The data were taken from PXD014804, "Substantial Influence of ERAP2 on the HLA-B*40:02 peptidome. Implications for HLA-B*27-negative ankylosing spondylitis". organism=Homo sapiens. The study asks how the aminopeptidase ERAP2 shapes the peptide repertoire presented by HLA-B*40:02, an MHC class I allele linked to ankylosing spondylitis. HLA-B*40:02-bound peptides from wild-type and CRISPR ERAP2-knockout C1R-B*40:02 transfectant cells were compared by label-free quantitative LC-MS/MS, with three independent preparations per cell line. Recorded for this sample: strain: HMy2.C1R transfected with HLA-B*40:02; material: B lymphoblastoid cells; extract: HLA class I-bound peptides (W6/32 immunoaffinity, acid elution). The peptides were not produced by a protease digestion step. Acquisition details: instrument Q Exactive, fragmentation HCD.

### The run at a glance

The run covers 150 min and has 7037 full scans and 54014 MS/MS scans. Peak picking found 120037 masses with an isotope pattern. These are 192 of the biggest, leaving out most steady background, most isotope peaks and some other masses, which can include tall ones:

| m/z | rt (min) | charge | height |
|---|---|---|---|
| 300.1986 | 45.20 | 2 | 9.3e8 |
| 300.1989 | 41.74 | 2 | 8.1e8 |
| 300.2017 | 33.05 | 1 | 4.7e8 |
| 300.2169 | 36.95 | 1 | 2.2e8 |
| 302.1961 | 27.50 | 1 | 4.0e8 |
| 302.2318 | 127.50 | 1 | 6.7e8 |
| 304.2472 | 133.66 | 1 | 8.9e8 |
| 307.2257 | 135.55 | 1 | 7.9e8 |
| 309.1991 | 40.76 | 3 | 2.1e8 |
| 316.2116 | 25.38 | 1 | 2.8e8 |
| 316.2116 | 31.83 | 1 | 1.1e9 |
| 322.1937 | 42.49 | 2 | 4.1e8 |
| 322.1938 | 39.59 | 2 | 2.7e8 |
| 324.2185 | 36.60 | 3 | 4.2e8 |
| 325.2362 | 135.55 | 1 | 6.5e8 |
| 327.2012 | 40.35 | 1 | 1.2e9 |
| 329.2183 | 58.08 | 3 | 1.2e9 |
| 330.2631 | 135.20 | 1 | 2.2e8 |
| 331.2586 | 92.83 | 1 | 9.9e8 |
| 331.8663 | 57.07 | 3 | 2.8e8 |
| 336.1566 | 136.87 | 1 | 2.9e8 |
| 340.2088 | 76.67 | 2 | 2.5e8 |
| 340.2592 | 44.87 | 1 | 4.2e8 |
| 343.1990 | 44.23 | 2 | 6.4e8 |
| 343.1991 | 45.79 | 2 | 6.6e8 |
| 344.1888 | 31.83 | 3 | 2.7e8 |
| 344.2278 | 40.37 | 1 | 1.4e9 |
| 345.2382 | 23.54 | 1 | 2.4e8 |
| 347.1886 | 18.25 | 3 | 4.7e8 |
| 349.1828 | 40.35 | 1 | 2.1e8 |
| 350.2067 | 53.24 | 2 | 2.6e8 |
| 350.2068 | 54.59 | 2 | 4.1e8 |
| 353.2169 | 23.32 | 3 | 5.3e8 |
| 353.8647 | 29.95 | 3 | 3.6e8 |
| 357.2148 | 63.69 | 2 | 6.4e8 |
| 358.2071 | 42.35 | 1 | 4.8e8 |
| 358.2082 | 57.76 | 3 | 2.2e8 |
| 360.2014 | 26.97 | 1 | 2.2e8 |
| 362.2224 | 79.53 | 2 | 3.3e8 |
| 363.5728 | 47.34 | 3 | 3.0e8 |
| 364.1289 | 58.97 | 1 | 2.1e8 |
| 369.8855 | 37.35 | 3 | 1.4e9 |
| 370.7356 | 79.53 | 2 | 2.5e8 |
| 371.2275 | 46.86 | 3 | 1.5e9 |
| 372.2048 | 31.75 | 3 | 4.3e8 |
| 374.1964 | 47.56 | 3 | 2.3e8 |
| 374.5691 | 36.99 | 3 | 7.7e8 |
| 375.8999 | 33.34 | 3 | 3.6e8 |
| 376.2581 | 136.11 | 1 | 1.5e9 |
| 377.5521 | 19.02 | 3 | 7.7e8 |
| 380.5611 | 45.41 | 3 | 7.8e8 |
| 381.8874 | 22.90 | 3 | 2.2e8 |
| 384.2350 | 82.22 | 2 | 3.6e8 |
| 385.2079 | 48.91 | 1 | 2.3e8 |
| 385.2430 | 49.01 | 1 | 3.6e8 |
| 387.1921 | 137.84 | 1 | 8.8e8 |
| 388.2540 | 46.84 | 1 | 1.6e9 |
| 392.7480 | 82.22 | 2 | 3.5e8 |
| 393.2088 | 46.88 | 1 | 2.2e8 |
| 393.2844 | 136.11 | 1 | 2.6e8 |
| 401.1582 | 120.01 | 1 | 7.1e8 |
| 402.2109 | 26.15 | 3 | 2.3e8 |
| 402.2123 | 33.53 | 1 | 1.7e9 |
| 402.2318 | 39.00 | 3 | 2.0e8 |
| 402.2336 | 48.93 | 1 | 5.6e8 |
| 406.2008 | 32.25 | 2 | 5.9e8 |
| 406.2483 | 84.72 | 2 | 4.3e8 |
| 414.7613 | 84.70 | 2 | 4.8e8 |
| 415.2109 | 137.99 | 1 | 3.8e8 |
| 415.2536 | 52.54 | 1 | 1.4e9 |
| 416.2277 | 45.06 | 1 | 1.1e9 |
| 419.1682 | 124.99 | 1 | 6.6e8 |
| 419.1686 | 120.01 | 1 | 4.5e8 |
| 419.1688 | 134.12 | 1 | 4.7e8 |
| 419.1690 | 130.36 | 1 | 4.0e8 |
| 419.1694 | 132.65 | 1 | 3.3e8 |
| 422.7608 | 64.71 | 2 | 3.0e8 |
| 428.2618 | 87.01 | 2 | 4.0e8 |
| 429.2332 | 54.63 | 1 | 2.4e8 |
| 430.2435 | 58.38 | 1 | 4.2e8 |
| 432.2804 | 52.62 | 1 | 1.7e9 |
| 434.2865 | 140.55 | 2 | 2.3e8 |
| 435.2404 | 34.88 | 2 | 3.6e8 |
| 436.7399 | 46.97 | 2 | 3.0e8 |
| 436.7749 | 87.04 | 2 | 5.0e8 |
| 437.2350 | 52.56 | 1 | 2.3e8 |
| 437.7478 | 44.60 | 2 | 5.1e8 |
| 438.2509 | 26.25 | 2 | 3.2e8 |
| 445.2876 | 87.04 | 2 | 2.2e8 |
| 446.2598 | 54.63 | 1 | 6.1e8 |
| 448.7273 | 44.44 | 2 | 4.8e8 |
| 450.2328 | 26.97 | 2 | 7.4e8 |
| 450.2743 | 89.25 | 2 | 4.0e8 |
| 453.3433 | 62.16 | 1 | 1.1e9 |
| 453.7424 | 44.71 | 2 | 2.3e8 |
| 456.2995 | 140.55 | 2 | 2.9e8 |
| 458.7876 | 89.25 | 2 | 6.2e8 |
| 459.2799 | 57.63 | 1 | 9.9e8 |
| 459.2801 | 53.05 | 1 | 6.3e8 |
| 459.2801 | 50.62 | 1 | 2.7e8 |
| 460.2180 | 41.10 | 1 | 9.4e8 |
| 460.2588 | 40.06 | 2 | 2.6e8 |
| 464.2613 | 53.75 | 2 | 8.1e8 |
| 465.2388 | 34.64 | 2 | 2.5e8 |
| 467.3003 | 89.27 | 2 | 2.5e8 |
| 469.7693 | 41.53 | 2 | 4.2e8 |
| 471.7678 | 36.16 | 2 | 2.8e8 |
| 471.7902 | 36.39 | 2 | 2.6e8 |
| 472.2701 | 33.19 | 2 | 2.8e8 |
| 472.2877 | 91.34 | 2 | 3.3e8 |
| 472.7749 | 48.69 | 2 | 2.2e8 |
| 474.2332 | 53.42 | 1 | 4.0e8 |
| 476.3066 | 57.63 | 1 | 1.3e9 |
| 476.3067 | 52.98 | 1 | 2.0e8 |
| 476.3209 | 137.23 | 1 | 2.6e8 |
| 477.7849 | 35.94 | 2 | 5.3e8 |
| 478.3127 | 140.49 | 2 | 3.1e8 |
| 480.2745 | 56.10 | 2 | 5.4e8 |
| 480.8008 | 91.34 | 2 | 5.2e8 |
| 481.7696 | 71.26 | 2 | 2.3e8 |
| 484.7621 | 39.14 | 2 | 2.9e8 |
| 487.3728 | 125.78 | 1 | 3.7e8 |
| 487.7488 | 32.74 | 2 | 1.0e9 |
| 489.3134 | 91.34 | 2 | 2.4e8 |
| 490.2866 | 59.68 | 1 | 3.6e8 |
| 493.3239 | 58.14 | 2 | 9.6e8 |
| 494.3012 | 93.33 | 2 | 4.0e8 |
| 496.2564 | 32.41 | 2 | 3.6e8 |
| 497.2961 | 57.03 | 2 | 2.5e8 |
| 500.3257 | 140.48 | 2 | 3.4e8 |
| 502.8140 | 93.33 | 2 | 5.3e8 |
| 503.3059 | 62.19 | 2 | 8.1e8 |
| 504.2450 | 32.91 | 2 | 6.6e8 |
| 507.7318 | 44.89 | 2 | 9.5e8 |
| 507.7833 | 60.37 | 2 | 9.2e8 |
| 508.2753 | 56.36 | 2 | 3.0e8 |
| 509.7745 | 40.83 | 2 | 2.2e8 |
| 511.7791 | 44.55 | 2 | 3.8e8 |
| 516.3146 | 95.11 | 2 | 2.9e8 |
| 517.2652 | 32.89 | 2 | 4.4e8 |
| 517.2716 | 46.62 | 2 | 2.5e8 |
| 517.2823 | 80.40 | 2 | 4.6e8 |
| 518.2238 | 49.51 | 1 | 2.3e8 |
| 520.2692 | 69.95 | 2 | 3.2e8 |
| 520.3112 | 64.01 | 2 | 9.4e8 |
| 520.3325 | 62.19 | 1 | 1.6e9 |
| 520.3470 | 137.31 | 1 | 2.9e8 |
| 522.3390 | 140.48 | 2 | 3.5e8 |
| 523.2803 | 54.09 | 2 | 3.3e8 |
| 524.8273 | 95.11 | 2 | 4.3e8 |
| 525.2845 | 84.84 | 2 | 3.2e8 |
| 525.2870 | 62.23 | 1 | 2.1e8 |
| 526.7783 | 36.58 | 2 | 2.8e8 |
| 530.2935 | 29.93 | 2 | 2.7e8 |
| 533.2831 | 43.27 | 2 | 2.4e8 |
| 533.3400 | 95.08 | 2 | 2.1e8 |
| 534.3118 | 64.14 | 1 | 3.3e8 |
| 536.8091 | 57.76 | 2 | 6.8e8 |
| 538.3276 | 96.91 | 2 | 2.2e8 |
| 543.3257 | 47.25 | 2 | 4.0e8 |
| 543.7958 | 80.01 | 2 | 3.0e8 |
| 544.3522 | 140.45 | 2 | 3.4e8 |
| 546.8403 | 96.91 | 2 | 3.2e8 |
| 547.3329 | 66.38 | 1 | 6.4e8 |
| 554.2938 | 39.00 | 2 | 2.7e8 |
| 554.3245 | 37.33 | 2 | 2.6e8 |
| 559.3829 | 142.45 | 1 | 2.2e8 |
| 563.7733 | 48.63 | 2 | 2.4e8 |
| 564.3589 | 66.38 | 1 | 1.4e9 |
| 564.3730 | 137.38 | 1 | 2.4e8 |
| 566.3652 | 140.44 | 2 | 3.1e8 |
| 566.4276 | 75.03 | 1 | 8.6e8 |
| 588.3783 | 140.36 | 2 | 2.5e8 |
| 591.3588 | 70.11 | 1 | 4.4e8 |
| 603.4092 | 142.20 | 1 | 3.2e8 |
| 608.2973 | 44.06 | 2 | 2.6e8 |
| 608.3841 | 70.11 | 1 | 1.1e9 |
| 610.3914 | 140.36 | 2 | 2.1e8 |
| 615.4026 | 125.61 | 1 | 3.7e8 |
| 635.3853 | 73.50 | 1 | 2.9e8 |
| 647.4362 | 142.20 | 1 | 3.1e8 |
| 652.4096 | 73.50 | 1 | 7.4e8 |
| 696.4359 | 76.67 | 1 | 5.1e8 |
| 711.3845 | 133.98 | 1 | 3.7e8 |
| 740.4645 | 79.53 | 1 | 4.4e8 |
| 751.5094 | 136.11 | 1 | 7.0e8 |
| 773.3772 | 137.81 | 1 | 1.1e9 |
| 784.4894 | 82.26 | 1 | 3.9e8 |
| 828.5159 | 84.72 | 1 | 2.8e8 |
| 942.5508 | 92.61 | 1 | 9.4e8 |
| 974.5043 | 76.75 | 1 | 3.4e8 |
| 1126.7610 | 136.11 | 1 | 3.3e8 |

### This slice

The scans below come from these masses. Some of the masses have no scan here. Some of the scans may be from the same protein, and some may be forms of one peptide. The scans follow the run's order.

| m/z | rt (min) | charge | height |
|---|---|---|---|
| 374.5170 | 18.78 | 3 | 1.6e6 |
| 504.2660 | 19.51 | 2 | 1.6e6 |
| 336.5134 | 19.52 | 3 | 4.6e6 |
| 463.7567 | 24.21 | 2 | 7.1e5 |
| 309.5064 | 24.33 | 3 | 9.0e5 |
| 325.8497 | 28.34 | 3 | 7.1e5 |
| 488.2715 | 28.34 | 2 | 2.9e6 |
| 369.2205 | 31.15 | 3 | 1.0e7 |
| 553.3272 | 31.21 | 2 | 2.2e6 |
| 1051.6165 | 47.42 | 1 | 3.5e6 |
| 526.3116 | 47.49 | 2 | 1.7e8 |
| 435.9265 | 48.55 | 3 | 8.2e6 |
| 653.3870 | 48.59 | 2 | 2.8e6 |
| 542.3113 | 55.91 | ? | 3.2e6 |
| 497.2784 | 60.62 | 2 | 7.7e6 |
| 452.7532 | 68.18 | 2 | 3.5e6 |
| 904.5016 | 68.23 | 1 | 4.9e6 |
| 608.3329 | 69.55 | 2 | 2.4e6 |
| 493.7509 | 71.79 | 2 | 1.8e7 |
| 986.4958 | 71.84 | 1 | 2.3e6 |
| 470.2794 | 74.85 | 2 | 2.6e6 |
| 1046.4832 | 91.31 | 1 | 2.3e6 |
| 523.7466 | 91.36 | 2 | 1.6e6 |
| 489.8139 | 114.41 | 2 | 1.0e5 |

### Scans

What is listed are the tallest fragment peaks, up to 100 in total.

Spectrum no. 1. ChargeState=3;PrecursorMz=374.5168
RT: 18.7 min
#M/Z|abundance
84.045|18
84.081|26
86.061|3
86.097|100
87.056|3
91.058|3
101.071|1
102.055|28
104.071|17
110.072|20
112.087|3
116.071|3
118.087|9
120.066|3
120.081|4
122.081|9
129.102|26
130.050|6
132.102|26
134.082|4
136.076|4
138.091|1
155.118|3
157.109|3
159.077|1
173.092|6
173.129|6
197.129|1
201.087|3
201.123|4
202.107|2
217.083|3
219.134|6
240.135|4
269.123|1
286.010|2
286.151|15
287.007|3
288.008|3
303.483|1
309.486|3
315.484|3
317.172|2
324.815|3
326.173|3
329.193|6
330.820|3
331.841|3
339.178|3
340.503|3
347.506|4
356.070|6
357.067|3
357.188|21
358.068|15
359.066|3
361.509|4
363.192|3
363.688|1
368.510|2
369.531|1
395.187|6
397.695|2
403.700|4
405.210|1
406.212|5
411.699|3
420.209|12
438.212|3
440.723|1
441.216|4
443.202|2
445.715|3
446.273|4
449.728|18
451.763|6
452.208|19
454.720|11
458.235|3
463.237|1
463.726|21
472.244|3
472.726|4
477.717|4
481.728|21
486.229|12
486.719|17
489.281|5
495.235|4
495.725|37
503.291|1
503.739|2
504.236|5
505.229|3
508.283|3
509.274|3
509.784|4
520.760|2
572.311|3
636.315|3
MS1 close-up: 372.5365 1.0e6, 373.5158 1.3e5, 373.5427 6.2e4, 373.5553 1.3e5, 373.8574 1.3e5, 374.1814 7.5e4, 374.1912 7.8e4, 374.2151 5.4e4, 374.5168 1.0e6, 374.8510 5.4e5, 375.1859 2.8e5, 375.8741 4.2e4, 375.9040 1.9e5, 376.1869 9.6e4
Explained peaks: y1 +I 132.102; y2 +S 219.134; y4 +RN 489.281; y5 +M(ox) 636.315; b2 +RE 286.151; b3 +A 357.188; b4 +E 486.229; b6^2 +M(ox)R 395.187; b7^2 +N 452.208; b8^2 +S 495.725; y2-H2O 201.123; y5-CH4SO 572.311; b2-NH3 269.123; b3-H2O 339.178; b7-H2O^2 443.202; b8-H2O^2 486.719; a3 329.193; a4 458.235; precursor-H2O^3 368.510; immonium E-H2O 84.045; immonium L/I 86.097; immonium N 87.056; immonium E 102.055; immonium R-NH3 112.087
Assignment: REAEM(ox)RNSI
Confidence: 99%
Lower-ranked matches: nothing close
Source protein: Programmed cell death protein 5 (PDCD5, O14737)

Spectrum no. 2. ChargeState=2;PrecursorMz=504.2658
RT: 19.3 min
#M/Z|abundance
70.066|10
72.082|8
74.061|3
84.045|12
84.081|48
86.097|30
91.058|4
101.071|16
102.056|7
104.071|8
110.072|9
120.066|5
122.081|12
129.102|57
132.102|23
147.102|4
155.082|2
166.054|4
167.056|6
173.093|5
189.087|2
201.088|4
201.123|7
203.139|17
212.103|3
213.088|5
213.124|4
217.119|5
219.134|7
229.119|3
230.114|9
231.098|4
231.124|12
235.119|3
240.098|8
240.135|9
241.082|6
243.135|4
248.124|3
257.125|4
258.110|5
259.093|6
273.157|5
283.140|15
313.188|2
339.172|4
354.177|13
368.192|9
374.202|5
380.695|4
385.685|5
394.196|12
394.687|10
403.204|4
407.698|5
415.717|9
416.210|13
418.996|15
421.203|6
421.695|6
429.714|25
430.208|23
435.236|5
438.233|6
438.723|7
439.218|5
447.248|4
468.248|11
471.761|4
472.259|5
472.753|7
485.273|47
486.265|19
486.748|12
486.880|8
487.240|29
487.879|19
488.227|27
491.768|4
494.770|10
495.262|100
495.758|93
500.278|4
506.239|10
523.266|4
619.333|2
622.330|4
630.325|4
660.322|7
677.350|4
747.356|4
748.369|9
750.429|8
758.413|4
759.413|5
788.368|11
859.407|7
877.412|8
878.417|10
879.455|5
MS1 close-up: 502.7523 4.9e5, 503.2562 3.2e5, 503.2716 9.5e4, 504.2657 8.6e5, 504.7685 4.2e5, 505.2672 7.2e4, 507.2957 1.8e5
Explained peaks: y1 +L 132.102; y2 +A 203.139; y5 +PGQ 485.273; y6 +H 622.330; y7 +K 750.429; y8 +E 879.455; b2 +QE 258.110; b4 +KH 523.266; b6 +PG 677.350; b6^2 339.172; b7^2 +Q 403.204; b8^2 +A 438.723; y3-H2O 313.188; y5-NH3 468.248; b2-H2O 240.098; b2-NH3 241.082; b3-H2O 368.192; b4-NH3 506.239; b6-NH3 660.322; b7-NH3 788.368; b7-H2O^2 394.196; b7-NH3^2 394.687; b8-NH3 859.407; b8-H2O^2 429.714; b8-NH3^2 430.208; a1 101.071; a2 230.114; precursor-H2O^2 495.262; precursor-NH3^2 495.758; int PG 155.082; int HP 235.119; int GQA 257.125; int PGQ 283.140; int PGQA 354.177; immonium P 70.066; immonium E-H2O 84.045; immonium K-NH3 84.081; immonium L/I 86.097; immonium E 102.056; immonium H 110.072
Assignment: QEKHPGQAL
Confidence: 99%
Lower-ranked matches: nothing close
Source protein: Trimethylguanosine synthase (TGS1, Q96RS0)

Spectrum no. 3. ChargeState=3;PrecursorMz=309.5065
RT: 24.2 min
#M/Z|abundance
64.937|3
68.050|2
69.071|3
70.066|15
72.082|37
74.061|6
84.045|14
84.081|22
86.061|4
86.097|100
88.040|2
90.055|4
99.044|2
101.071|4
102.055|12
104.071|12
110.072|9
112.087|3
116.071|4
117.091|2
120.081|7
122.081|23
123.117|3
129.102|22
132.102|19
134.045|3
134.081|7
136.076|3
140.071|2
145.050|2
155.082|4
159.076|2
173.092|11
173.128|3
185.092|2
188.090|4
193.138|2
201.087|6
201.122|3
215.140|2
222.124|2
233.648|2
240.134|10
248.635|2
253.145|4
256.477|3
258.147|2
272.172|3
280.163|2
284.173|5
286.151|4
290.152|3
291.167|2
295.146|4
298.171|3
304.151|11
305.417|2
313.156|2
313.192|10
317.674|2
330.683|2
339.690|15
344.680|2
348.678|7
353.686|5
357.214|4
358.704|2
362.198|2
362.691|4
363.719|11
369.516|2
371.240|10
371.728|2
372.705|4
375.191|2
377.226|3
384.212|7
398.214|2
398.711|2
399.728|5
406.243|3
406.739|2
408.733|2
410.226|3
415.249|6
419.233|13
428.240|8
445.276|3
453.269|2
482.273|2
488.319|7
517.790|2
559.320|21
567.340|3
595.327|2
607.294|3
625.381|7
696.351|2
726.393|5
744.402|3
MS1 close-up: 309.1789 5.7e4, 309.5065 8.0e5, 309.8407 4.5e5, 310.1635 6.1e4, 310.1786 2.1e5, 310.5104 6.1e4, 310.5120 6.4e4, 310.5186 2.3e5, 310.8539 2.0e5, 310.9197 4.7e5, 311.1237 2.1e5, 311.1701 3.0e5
Explained peaks: y1 +L 132.102; y4 +RTV 488.319; y5 +H 625.381; y5^2 313.192; y6^2 +T 363.719; y7^2 +E 428.240; b2 +AE 201.087; b6 696.351; b6^2 348.678; b7^2 +V 398.214; y7-H2O^2 419.233; a2 173.092; immonium V 72.082; immonium T 74.061; immonium E-H2O 84.045; immonium L/I 86.097; immonium E 102.055; immonium H 110.072; immonium R-NH3 112.087
Assignment: AETHRTVL
Confidence: 99%
Lower-ranked matches: nothing close
Source protein: E3 ubiquitin-protein ligase HUWE1 (HUWE1, Q7Z6Z7)

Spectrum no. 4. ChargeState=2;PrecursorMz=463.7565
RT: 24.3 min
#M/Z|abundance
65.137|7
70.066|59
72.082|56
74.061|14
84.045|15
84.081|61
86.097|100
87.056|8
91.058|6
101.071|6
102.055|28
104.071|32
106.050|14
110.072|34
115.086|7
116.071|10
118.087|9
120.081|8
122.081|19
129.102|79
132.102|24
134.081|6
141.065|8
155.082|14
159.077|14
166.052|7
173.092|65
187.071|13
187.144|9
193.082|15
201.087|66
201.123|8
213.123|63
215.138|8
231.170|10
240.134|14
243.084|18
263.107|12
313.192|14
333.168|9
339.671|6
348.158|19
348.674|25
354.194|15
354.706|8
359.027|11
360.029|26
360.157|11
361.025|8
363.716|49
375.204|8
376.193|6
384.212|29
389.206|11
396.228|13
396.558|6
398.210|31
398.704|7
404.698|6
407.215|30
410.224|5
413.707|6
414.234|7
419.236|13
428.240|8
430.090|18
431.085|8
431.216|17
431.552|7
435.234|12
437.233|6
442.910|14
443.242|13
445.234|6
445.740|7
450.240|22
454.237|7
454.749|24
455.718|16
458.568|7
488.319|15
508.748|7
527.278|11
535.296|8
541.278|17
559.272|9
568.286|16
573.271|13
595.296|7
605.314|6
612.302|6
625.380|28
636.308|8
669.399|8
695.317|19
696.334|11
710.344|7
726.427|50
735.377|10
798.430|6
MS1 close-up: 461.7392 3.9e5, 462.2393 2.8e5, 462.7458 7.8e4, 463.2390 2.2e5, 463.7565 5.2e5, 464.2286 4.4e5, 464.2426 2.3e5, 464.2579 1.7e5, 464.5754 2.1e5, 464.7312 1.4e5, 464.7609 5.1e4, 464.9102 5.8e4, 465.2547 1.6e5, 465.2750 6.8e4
The same neutral mass as scan 3, at another charge and at about the same time. The peaks in common include scan 3's b6^2, b7^2, y1, y4, y5, y5^2, y6^2 and y7^2.
Explained peaks: y1 +L 132.102; y2 +V 231.170; y4 +RT 488.319; y5 +H 625.380; y5^2 313.192; y6 +T 726.427; y6^2 363.716; y7^2 +E 428.240; b2 +AE 201.087; b5 +THR 595.296; b6^2 +T 348.674; b7^2 +V 398.210; y7-H2O^2 419.236; b6-H2O^2 339.671; b7-H2O^2 389.206; a2 173.092; precursor-H2O^2 454.749; immonium V 72.082; immonium T 74.061; immonium E-H2O 84.045; immonium L/I 86.097; immonium E 102.055; immonium H 110.072
Assignment: AETHRTVL
Confidence: 99%
Lower-ranked matches: nothing close
Source protein: E3 ubiquitin-protein ligase HUWE1 (HUWE1, Q7Z6Z7)

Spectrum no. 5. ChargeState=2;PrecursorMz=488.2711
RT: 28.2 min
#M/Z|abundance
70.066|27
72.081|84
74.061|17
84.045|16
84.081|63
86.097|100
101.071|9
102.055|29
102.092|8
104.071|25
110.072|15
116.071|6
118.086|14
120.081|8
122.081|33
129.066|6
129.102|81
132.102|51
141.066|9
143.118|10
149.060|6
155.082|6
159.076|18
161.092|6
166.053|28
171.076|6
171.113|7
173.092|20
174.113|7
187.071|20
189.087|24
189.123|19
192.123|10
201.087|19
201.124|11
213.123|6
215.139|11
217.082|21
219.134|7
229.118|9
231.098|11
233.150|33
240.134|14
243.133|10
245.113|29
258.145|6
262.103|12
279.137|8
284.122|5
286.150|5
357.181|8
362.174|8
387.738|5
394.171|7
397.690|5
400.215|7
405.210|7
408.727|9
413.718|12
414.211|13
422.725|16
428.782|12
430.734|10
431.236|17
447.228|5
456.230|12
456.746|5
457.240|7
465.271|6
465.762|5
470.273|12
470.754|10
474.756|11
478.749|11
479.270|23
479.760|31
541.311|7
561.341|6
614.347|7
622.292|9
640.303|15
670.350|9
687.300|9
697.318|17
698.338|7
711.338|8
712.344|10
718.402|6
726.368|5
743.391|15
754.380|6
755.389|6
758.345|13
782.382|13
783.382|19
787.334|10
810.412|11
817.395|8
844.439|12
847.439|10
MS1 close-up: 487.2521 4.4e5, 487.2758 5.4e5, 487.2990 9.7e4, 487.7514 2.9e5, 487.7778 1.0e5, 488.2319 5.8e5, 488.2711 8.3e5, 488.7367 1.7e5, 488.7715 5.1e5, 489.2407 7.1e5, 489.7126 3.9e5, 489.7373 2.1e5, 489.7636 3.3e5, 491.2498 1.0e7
Explained peaks: y1 +L 132.102; y2 +T 233.150; y6 718.402; y7 +E 847.439; b2 +KE 258.145; b5 +KVE 614.347; b6 +E 743.391; b7 +T 844.439; b7^2 422.725; y2-H2O 215.139; b2-H2O 240.134; b6-NH3 726.368; b7-H2O^2 413.718; b7-NH3^2 414.211; precursor-H2O^2 479.270; precursor-NH3^2 479.760; immonium V 72.081; immonium T 74.061; immonium E-H2O 84.045; immonium K-NH3 84.081; immonium L/I 86.097; immonium E 102.055
Assignment: KEKVEETL
Confidence: 99%
Lower-ranked matches: nothing close
Source protein: Probable ATP-dependent RNA helicase DDX49 (DDX49, Q9Y6V7)

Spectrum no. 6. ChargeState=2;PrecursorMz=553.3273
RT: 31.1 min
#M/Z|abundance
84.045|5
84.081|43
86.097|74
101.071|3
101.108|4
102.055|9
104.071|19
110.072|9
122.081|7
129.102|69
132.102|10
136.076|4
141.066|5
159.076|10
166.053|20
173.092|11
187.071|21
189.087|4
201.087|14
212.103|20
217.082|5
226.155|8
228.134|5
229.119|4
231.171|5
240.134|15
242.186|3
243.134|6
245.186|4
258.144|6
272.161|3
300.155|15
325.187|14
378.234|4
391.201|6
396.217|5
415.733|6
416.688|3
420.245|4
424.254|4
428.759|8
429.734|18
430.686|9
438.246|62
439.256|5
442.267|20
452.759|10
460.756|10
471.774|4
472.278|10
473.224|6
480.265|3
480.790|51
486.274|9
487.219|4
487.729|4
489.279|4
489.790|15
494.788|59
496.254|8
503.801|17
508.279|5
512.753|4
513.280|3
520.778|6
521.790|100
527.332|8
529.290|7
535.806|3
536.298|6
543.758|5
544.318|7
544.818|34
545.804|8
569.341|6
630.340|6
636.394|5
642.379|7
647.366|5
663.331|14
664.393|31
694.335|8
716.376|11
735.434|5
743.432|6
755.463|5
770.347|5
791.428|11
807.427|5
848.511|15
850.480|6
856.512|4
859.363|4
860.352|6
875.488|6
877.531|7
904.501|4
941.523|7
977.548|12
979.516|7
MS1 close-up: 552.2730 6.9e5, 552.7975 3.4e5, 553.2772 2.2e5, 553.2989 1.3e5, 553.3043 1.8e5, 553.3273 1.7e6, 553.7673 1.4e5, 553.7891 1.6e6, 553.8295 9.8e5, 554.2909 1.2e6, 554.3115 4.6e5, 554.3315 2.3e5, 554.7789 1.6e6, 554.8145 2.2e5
Explained peaks: y2 +IV 231.171; y4 +PN 442.267; y6 +RH 735.434; y7 +L 848.511; y8 +E 977.548; y8^2 489.279; b2 +KE 258.144; b4 +LR 527.332; b5 +H 664.393; b7 +PN 875.488; b7^2 438.246; b8^2 +I 494.788; y4-H2O 424.254; b2-H2O 240.134; b5-NH3 647.366; b6-H2O 743.432; b7-NH3^2 429.734; b8-NH3^2 486.274; a1 101.108; a5 636.394; precursor-H2O^2 544.318; precursor-NH3^2 544.818; int PNI 325.187; int ELRH 536.298; immonium E-H2O 84.045; immonium K-NH3 84.081; immonium L/I 86.097; immonium E 102.055; immonium H 110.072
Assignment: KELRHPNIV
Confidence: 99%
Lower-ranked matches: nothing close
Source protein: Cyclin-dependent kinase 1 (CDK1, P06493)

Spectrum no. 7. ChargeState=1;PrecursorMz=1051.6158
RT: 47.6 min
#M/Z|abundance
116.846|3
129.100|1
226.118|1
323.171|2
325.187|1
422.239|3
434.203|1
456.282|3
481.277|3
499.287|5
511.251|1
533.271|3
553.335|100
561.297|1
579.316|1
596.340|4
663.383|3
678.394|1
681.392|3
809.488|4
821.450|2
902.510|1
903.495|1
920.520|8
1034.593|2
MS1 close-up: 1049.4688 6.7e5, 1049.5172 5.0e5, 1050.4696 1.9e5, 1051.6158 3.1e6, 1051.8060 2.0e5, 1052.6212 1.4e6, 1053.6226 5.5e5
Explained peaks: y4 456.282; y5 +P 553.335; y6 +Q 681.392; y7 +K 809.488; b4 499.287; b5 +P 596.340; b7 +PQ 821.450; b8 +V 920.520; b4-H2O 481.277; b5-NH3 579.316; b8-H2O 902.510; b8-NH3 903.495; precursor-NH3 1034.593; int QP 226.118; int QPP 323.171; int PQV 325.187; int PPQV 422.239
Assignment: IEKQPPQVL
Confidence: 99%
Lower-ranked matches: nothing close
Source protein: Signal transducer and activator of transcription 5A (STAT5A, P42229) (or a close relative)

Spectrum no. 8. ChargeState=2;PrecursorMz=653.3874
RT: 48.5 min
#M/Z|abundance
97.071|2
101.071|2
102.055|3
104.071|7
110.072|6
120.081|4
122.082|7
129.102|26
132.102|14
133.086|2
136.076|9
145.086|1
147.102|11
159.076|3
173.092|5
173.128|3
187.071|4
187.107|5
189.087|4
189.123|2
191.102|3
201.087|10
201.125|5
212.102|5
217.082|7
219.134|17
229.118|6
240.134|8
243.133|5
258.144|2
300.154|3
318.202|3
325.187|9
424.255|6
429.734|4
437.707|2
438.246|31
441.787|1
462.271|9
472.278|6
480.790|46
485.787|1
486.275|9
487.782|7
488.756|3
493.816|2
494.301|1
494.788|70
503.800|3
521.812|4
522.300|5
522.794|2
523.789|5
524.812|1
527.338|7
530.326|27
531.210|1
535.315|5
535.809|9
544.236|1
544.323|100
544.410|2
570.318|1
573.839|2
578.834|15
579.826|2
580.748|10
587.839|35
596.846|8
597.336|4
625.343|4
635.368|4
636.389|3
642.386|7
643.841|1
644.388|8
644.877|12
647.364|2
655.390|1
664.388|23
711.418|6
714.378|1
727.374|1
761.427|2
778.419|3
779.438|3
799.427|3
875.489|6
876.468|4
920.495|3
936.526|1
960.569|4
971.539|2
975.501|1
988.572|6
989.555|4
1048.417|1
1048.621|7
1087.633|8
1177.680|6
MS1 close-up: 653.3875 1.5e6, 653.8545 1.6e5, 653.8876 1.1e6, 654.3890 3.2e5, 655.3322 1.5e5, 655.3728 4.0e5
Compared with scan 6, this peptide measures about 200.12 Da heavier. The peaks in common include that scan's b2, b4, b5, b7, b7^2 and b8^2. Shifted by that mass: that scan's y4 to 642.386 (y6 here), y7 to 1048.621 (y9 here), y8 to 1177.680 (y10 here).
Explained peaks: y1 +L 132.102; y2 +S 219.134; y3 +V 318.202; y6 +PNI 642.386; y7 +H 779.438; y9 +LR 1048.621; y9^2 524.812; y10 +E 1177.680; b2 +KE 258.144; b4 +LR 527.338; b5 +H 664.388; b6 +P 761.427; b7 +N 875.489; b7^2 438.246; b8 +I 988.572; b8^2 494.788; b9 +V 1087.633; b9^2 544.323; b10^2 +S 587.839; y2-H2O 201.125; y6-NH3 625.343; b2-H2O 240.134; b5-NH3 647.364; b7-NH3^2 429.734; b8-NH3 971.539; b8-H2O^2 485.787; b8-NH3^2 486.275; b9-H2O^2 535.315; b9-NH3^2 535.809; b10-H2O^2 578.834; a8 960.569; precursor-H2O^2 644.388; precursor-NH3^2 644.877; int VS 187.107; int PN 212.102; int EL 243.133; int PNI 325.187; int PNIV 424.255; immonium E 102.055; immonium H 110.072
Assignment: KELRHPNIVSL
Confidence: 99%
Lower-ranked matches: nothing close
Source protein: Cyclin-dependent kinase 1 (CDK1, P06493)

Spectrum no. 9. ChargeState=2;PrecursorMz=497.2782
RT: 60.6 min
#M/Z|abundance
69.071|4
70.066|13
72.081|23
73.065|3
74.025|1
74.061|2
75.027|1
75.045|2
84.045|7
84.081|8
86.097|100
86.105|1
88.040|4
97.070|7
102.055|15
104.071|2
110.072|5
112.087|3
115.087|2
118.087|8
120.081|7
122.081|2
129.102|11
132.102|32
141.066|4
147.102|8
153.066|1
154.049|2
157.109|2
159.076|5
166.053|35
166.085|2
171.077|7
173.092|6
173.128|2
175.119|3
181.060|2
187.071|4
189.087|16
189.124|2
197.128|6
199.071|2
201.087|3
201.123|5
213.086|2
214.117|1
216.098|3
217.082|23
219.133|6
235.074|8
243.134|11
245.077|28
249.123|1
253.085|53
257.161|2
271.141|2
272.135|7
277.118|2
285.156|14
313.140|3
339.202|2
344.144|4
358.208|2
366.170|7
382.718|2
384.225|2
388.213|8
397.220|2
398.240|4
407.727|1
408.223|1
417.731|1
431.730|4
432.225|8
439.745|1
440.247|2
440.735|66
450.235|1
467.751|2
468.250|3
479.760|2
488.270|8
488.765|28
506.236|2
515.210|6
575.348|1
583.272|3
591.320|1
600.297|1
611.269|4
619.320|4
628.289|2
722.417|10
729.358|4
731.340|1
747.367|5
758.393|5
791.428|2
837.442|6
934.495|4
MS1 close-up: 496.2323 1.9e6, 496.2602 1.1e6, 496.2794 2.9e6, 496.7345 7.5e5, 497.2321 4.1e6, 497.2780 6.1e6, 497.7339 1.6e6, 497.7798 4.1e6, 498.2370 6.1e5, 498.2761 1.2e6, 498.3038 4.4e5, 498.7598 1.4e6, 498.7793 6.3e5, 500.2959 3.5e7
Explained peaks: y1 +L 132.102; y2 +S 219.133; y5 +SIR 575.348; y6 +F 722.417; y7 +D 837.442; b2 +RD 272.135; b4 +FS 506.236; b5 +I 619.320; b6^2 +R 388.213; b7^2 +S 431.730; y2-H2O 201.123; y3-NH3 358.208; b6-NH3 758.393; a5 591.320; precursor-H2O^2 488.270; precursor-NH3^2 488.765; immonium L/I 86.097; immonium D 88.040; immonium R-NH3 112.087; immonium F 120.081
Assignment: RDFSIRSL
Confidence: 99%
Lower-ranked matches: nothing close
Source protein: Signal transducer and activator of transcription 5A (STAT5A, P42229) (or a close relative)

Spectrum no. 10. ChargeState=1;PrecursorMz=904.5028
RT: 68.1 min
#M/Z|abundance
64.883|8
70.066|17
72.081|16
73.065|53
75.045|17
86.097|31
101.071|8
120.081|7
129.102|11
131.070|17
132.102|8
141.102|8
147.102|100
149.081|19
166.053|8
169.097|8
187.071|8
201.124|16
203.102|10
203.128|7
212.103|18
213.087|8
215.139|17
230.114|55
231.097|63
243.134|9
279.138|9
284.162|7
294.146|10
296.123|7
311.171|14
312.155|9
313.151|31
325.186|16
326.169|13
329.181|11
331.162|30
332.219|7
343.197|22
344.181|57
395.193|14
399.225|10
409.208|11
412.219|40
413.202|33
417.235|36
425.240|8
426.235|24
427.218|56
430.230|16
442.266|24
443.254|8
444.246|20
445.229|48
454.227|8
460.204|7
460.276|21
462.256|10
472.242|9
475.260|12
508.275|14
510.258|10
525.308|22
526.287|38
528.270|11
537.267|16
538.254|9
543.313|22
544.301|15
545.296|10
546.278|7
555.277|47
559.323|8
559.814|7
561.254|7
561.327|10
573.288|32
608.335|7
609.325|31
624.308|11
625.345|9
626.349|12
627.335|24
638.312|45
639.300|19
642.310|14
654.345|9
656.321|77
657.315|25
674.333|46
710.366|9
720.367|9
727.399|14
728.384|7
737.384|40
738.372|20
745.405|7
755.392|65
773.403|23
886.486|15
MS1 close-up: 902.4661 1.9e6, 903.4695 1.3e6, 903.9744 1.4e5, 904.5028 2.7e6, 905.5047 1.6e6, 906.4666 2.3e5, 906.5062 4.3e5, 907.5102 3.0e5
Explained peaks: y1 +L 132.102; y3 +TV 332.219; y4 +Q 460.276; y5 +T 561.327; b2 +TE 231.097; b3 +L 344.181; b4 +T 445.229; b5 +Q 573.288; b6 +T 674.333; b7 +V 773.403; y4-H2O 442.266; y4-NH3 443.254; y5-H2O 543.313; y5-NH3 544.301; b4-H2O 427.218; b5-H2O 555.277; b6-H2O 656.321; b6-NH3 657.315; b7-H2O 755.392; a2 203.102; a4 417.235; a5 545.296; a7 745.405; precursor-H2O 886.486; int QTV-H2O 311.171; int TQT-H2O 313.151; int LTQ-H2O 325.186; int QTV 329.181; int TQT 331.162; int LTQ 343.197; int TQTV 430.230; int LTQT 444.246; int ELTQ 472.242; immonium V 72.081; immonium L/I 86.097; immonium Q 101.071
Assignment: TELTQTVL
Confidence: 99%
Lower-ranked matches: nothing close
Source protein: Ski-like protein (SKIL, P12757)

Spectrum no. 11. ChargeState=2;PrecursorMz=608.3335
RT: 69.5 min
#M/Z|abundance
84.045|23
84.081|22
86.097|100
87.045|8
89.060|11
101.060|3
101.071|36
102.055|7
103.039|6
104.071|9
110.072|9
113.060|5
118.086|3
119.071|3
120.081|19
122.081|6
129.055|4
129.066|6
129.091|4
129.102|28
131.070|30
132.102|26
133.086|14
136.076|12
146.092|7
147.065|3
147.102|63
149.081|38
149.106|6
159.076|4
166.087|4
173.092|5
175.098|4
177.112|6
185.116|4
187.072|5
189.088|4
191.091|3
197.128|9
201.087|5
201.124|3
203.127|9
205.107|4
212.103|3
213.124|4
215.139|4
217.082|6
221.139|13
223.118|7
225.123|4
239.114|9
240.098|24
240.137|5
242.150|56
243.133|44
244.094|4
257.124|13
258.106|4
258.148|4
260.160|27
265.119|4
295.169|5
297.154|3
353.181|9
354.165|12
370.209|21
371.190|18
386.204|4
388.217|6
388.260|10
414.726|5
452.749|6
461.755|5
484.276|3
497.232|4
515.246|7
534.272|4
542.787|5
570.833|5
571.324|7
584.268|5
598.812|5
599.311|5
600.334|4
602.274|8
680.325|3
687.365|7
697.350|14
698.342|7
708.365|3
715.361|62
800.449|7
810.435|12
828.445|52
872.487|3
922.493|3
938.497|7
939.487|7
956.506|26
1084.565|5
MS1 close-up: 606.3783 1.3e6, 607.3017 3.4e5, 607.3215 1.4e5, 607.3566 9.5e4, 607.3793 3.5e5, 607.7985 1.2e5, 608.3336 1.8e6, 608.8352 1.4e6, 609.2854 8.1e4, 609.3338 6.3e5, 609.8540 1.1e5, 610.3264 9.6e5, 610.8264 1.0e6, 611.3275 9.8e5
Explained peaks: y1 +L 132.102; y2 +Q 260.160; y3 +Q 388.217; b2 +KE 258.148; b3 +Q 386.204; b4 +E 515.246; b5 +S 602.274; b6 +I 715.361; b7 +I 828.445; b7^2 414.726; b8 +Q 956.506; b9 +Q 1084.565; b9^2 542.787; y2-H2O 242.150; y2-NH3 243.133; y3-H2O 370.209; y3-NH3 371.190; y4-NH3 484.276; b2-H2O 240.137; b4-H2O 497.232; b5-H2O 584.268; b6-H2O 697.350; b6-NH3 698.342; b7-H2O 810.435; b8-H2O 938.497; b8-NH3 939.487; b9-NH3^2 534.272; a6 687.365; a7 800.449; immonium E-H2O 84.045; immonium K-NH3 84.081; immonium L/I 86.097; immonium Q 101.071; immonium E 102.055
Assignment: KEQESIIQQL
Confidence: 99%
Lower-ranked matches: nothing close
Source protein: Myomegalin (PDE4DIP, Q5VU43)

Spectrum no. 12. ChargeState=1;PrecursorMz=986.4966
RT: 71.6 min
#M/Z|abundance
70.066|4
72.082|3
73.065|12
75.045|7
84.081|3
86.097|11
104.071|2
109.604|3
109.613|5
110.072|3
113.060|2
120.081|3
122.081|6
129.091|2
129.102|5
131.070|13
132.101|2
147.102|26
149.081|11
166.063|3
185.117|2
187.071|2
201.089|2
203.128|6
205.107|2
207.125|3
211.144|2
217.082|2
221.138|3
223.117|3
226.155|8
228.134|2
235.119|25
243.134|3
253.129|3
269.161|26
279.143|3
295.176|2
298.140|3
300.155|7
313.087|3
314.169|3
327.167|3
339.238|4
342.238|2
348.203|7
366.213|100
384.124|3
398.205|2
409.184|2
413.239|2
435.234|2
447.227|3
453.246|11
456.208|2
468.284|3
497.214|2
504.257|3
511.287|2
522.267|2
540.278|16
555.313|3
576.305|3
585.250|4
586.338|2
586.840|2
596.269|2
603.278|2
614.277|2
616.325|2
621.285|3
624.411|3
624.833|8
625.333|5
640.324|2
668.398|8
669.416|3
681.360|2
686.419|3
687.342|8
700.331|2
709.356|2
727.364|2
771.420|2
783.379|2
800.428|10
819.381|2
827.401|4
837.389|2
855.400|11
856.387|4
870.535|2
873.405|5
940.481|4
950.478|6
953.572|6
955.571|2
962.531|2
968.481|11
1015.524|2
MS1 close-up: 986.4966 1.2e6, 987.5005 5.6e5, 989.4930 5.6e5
Explained peaks: y1 +L 132.101; y2 +H 269.161; y3 +P 366.213; y4 +S 453.246; y5 +S 540.278; y6 +F 687.342; y7 +L 800.428; b2 +GE 187.071; b3 +L 300.155; b4 +F 447.227; b6 +SS 621.285; b8 +PH 855.400; y3-H2O 348.203; y4-H2O 435.234; y5-H2O 522.267; b6-H2O 603.278; b7-H2O 700.331; b8-H2O 837.389; a8 827.401; precursor-H2O 968.481; int PH-CO 207.125; int PH 235.119; int EL 243.134; int SSPH 409.184; immonium P 70.066; immonium L/I 86.097; immonium H 110.072; immonium F 120.081
Assignment: GELFSSPHL
Confidence: 99%
Lower-ranked matches: nothing close
Source protein: HAUS augmin-like complex subunit 7 (HAUS7, Q99871)

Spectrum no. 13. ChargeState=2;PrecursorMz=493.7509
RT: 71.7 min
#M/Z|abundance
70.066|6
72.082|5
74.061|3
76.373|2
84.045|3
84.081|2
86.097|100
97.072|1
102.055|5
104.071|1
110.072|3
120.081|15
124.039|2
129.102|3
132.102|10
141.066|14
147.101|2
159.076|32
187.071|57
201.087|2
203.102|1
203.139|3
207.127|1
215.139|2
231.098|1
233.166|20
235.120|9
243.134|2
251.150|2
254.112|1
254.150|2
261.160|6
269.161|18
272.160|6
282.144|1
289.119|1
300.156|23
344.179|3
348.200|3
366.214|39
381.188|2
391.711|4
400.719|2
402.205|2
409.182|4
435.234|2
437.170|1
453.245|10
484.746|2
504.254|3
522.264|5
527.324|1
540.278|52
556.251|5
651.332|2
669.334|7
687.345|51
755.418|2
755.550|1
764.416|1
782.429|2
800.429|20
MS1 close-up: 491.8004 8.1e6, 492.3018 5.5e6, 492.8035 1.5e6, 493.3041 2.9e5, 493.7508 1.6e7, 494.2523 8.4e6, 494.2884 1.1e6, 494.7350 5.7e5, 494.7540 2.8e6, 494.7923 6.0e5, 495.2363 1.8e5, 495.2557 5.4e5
Same neutral mass as scan 12, in a different charge state and at about the same time. Recurring here: that scan's b3, y1, y2, y3, y4, y5, y6 and y7.
Explained peaks: y1 +L 132.102; y2 +H 269.161; y3 +P 366.214; y4 +S 453.245; y5 +S 540.278; y6 +F 687.345; y6^2 344.179; y7 +L 800.429; y7^2 400.719; b2 +GE 187.071; b3 +L 300.156; y2-H2O 251.150; y3-H2O 348.200; y4-H2O 435.234; y5-H2O 522.264; y6-H2O 669.334; y7-H2O^2 391.711; b3-H2O 282.144; a2 159.076; a3 272.160; precursor-H2O^2 484.746; int EL-CO 215.139; int LF-CO 233.166; int PH 235.120; int EL 243.134; int LF 261.160; int SSPH 409.182; immonium P 70.066; immonium E-H2O 84.045; immonium L/I 86.097; immonium E 102.055; immonium H 110.072; immonium F 120.081
Assignment: GELFSSPHL
Confidence: 99%
Lower-ranked matches: nothing close
Source protein: HAUS augmin-like complex subunit 7 (HAUS7, Q99871)

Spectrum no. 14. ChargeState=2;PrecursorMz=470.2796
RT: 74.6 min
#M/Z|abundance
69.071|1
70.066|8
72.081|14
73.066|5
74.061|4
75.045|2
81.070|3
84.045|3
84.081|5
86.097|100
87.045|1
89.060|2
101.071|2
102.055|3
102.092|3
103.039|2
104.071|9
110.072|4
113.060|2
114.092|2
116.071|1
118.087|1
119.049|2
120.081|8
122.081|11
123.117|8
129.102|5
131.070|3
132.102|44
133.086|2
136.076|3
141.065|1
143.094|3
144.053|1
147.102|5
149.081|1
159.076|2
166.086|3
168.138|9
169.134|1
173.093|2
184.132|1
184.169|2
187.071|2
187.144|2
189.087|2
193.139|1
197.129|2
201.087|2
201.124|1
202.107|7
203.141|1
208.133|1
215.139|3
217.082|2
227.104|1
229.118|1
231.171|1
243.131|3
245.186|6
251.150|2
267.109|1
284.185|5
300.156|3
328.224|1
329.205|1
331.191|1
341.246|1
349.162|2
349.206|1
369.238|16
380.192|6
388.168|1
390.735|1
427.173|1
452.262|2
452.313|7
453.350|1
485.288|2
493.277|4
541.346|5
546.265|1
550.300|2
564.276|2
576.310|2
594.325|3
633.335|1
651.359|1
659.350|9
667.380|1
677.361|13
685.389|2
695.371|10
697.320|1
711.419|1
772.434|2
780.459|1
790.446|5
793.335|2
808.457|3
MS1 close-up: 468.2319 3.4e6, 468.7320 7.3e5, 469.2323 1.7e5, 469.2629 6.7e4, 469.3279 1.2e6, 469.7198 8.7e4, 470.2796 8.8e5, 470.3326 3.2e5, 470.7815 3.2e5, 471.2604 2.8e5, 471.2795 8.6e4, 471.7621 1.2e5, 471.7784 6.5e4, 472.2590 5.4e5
Explained peaks: y1 +L 132.102; y2 +L 245.186; b2 +IE 243.131; b3 +H 380.192; b4 +L 493.277; b5 +T 594.325; b6 +T 695.371; b7 +L 808.457; y1-H2O 114.092; y3-H2O 328.224; b5-H2O 576.310; b6-H2O 677.361; b7-H2O 790.446; a2 215.139; a6 667.380; a7 780.459; int HL 251.150; int EH 267.109; immonium T 74.061; immonium E-H2O 84.045; immonium L/I 86.097; immonium E 102.055; immonium H 110.072
Assignment: IEHLTTLL
Confidence: 99%
Lower-ranked matches: nothing close
Source protein: E3 ubiquitin-protein ligase HUWE1 (HUWE1, Q7Z6Z7)

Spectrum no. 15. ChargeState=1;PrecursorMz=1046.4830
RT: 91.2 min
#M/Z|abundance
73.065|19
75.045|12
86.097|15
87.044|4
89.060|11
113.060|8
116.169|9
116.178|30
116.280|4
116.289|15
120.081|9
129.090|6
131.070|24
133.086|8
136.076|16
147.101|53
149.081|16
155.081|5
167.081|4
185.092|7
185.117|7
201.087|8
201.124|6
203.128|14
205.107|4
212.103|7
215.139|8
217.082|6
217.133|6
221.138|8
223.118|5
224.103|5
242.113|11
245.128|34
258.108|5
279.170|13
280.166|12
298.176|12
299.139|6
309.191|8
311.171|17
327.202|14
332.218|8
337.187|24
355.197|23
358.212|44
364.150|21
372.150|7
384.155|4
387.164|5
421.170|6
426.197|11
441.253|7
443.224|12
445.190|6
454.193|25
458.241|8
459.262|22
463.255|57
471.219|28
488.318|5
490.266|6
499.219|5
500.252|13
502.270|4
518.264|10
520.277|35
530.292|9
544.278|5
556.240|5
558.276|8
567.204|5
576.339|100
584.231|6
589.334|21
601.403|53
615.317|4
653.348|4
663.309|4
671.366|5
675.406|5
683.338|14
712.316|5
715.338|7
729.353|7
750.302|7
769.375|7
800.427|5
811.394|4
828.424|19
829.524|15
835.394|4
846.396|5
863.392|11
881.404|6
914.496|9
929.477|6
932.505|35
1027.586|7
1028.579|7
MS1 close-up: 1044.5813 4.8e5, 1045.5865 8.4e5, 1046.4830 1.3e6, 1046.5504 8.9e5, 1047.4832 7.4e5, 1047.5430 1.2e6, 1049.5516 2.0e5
Explained peaks: y2 +LF 279.170; y4 +PS 463.255; y5 +G 520.277; y6 +Y 683.338; y7 +Y 846.396; b2 +AE 201.087; b3 +Y 364.150; b5 +YG 584.231; b8 +PSL 881.404; y5-H2O 502.270; b7-H2O 750.302; b8-H2O 863.392; a5 556.240; immonium L/I 86.097; immonium F 120.081; immonium Y 136.076
Assignment: AEYYGPSLF
Confidence: 99%
Lower-ranked matches: nothing close
Source protein: E3 ubiquitin-protein ligase HUWE1 (HUWE1, Q7Z6Z7)
Another precursor seems to contribute: GEANVPFITV, charge 1, m/z 1046.55; its peaks: b3 258.108; y3 332.218; b4 372.150; b5 471.219; y5 576.339; y6 675.406; b7 715.338; b8 828.424; b9 929.477

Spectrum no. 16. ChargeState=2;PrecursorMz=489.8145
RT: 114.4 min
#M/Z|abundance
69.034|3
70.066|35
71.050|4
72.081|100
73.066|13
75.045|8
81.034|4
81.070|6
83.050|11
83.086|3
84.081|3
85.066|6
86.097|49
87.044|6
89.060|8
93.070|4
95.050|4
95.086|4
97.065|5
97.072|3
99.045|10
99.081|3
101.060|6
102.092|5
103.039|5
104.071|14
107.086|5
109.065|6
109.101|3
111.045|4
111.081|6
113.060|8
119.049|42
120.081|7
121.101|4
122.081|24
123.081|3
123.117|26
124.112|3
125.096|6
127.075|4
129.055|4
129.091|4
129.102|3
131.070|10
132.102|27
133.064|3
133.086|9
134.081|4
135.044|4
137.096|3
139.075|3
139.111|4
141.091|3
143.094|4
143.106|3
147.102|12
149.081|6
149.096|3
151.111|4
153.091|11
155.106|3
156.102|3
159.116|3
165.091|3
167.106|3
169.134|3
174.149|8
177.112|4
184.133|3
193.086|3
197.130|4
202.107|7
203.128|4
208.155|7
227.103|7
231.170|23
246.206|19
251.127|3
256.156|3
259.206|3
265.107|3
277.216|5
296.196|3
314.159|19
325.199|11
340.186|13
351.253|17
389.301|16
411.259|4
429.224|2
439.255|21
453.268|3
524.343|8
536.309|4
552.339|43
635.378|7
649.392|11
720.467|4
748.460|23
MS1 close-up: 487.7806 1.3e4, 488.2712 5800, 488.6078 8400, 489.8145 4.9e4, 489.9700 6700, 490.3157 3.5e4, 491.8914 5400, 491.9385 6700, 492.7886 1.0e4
Explained peaks: y1 +L 132.102; y2 +V 231.170; b2 +PE 227.103; b3 +L 340.186; b4 +V 439.255; b5 +L 552.339; b6 +P 649.392; b7 +V 748.460; a4 411.259; a5 524.343; a7 720.467; int PVV 296.196; immonium P 70.066; immonium V 72.081; immonium L/I 86.097
Assignment: PELVLPVVL
Confidence: 99%
Lower-ranked matches: nothing close
Source protein: Nucleolar complex protein 2 homolog (NOC2L, Q9Y3T9)

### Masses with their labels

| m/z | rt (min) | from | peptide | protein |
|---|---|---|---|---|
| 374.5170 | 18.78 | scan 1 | REAEM(ox)RNSI | PDCD5 |
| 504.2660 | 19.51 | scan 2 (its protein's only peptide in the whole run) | QEKHPGQAL | TGS1 (rests on one peptide) |
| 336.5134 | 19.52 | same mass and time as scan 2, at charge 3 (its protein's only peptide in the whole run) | QEKHPGQAL | TGS1 (rests on one peptide) |
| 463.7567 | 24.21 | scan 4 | AETHRTVL | HUWE1 |
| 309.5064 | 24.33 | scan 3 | AETHRTVL | HUWE1 |
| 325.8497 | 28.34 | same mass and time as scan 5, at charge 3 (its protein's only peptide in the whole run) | KEKVEETL | DDX49 (rests on one peptide) |
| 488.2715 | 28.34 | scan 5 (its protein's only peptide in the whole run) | KEKVEETL | DDX49 (rests on one peptide) |
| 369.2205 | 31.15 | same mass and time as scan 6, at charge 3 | KELRHPNIV | CDK1 |
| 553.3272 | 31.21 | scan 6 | KELRHPNIV | CDK1 |
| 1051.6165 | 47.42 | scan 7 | IEKQPPQVL | STAT5A (or a close relative) |
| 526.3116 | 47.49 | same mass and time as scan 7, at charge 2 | IEKQPPQVL | STAT5A (or a close relative) |
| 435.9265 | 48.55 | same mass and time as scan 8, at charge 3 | KELRHPNIVSL | CDK1 |
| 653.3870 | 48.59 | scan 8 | KELRHPNIVSL | CDK1 |
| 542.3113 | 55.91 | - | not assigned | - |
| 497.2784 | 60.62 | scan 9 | RDFSIRSL | STAT5A (or a close relative) |
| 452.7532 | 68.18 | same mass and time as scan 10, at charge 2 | TELTQTVL | SKIL |
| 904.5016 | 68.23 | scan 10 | TELTQTVL | SKIL |
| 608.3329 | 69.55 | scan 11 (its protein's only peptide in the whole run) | KEQESIIQQL | PDE4DIP (rests on one peptide) |
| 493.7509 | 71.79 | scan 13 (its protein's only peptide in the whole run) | GELFSSPHL | HAUS7 (rests on one peptide) |
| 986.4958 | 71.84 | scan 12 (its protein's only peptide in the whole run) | GELFSSPHL | HAUS7 (rests on one peptide) |
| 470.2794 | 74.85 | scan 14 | IEHLTTLL | HUWE1 |
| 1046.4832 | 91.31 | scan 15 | AEYYGPSLF | HUWE1 |
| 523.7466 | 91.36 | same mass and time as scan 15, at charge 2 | AEYYGPSLF | HUWE1 |
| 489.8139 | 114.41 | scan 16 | PELVLPVVL | NOC2L |

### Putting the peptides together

- Scans 3, 4, 14 and 15: 3 peptides of E3 ubiquitin-protein ligase HUWE1 (HUWE1, Q7Z6Z7). These scans cover residues 116-123, 547-555 and 3959-3966 of its 4374 residues.
- Scans 6 and 8: 2 peptides of Cyclin-dependent kinase 1 (CDK1, P06493). These scans cover residues 56-66 of its 297 residues.
- Scans 7 and 9: 2 peptides of Signal transducer and activator of transcription 5A (STAT5A, P42229). These scans cover residues 334-342 and 649-656 of its 794 residues. Each could also come from a close relative.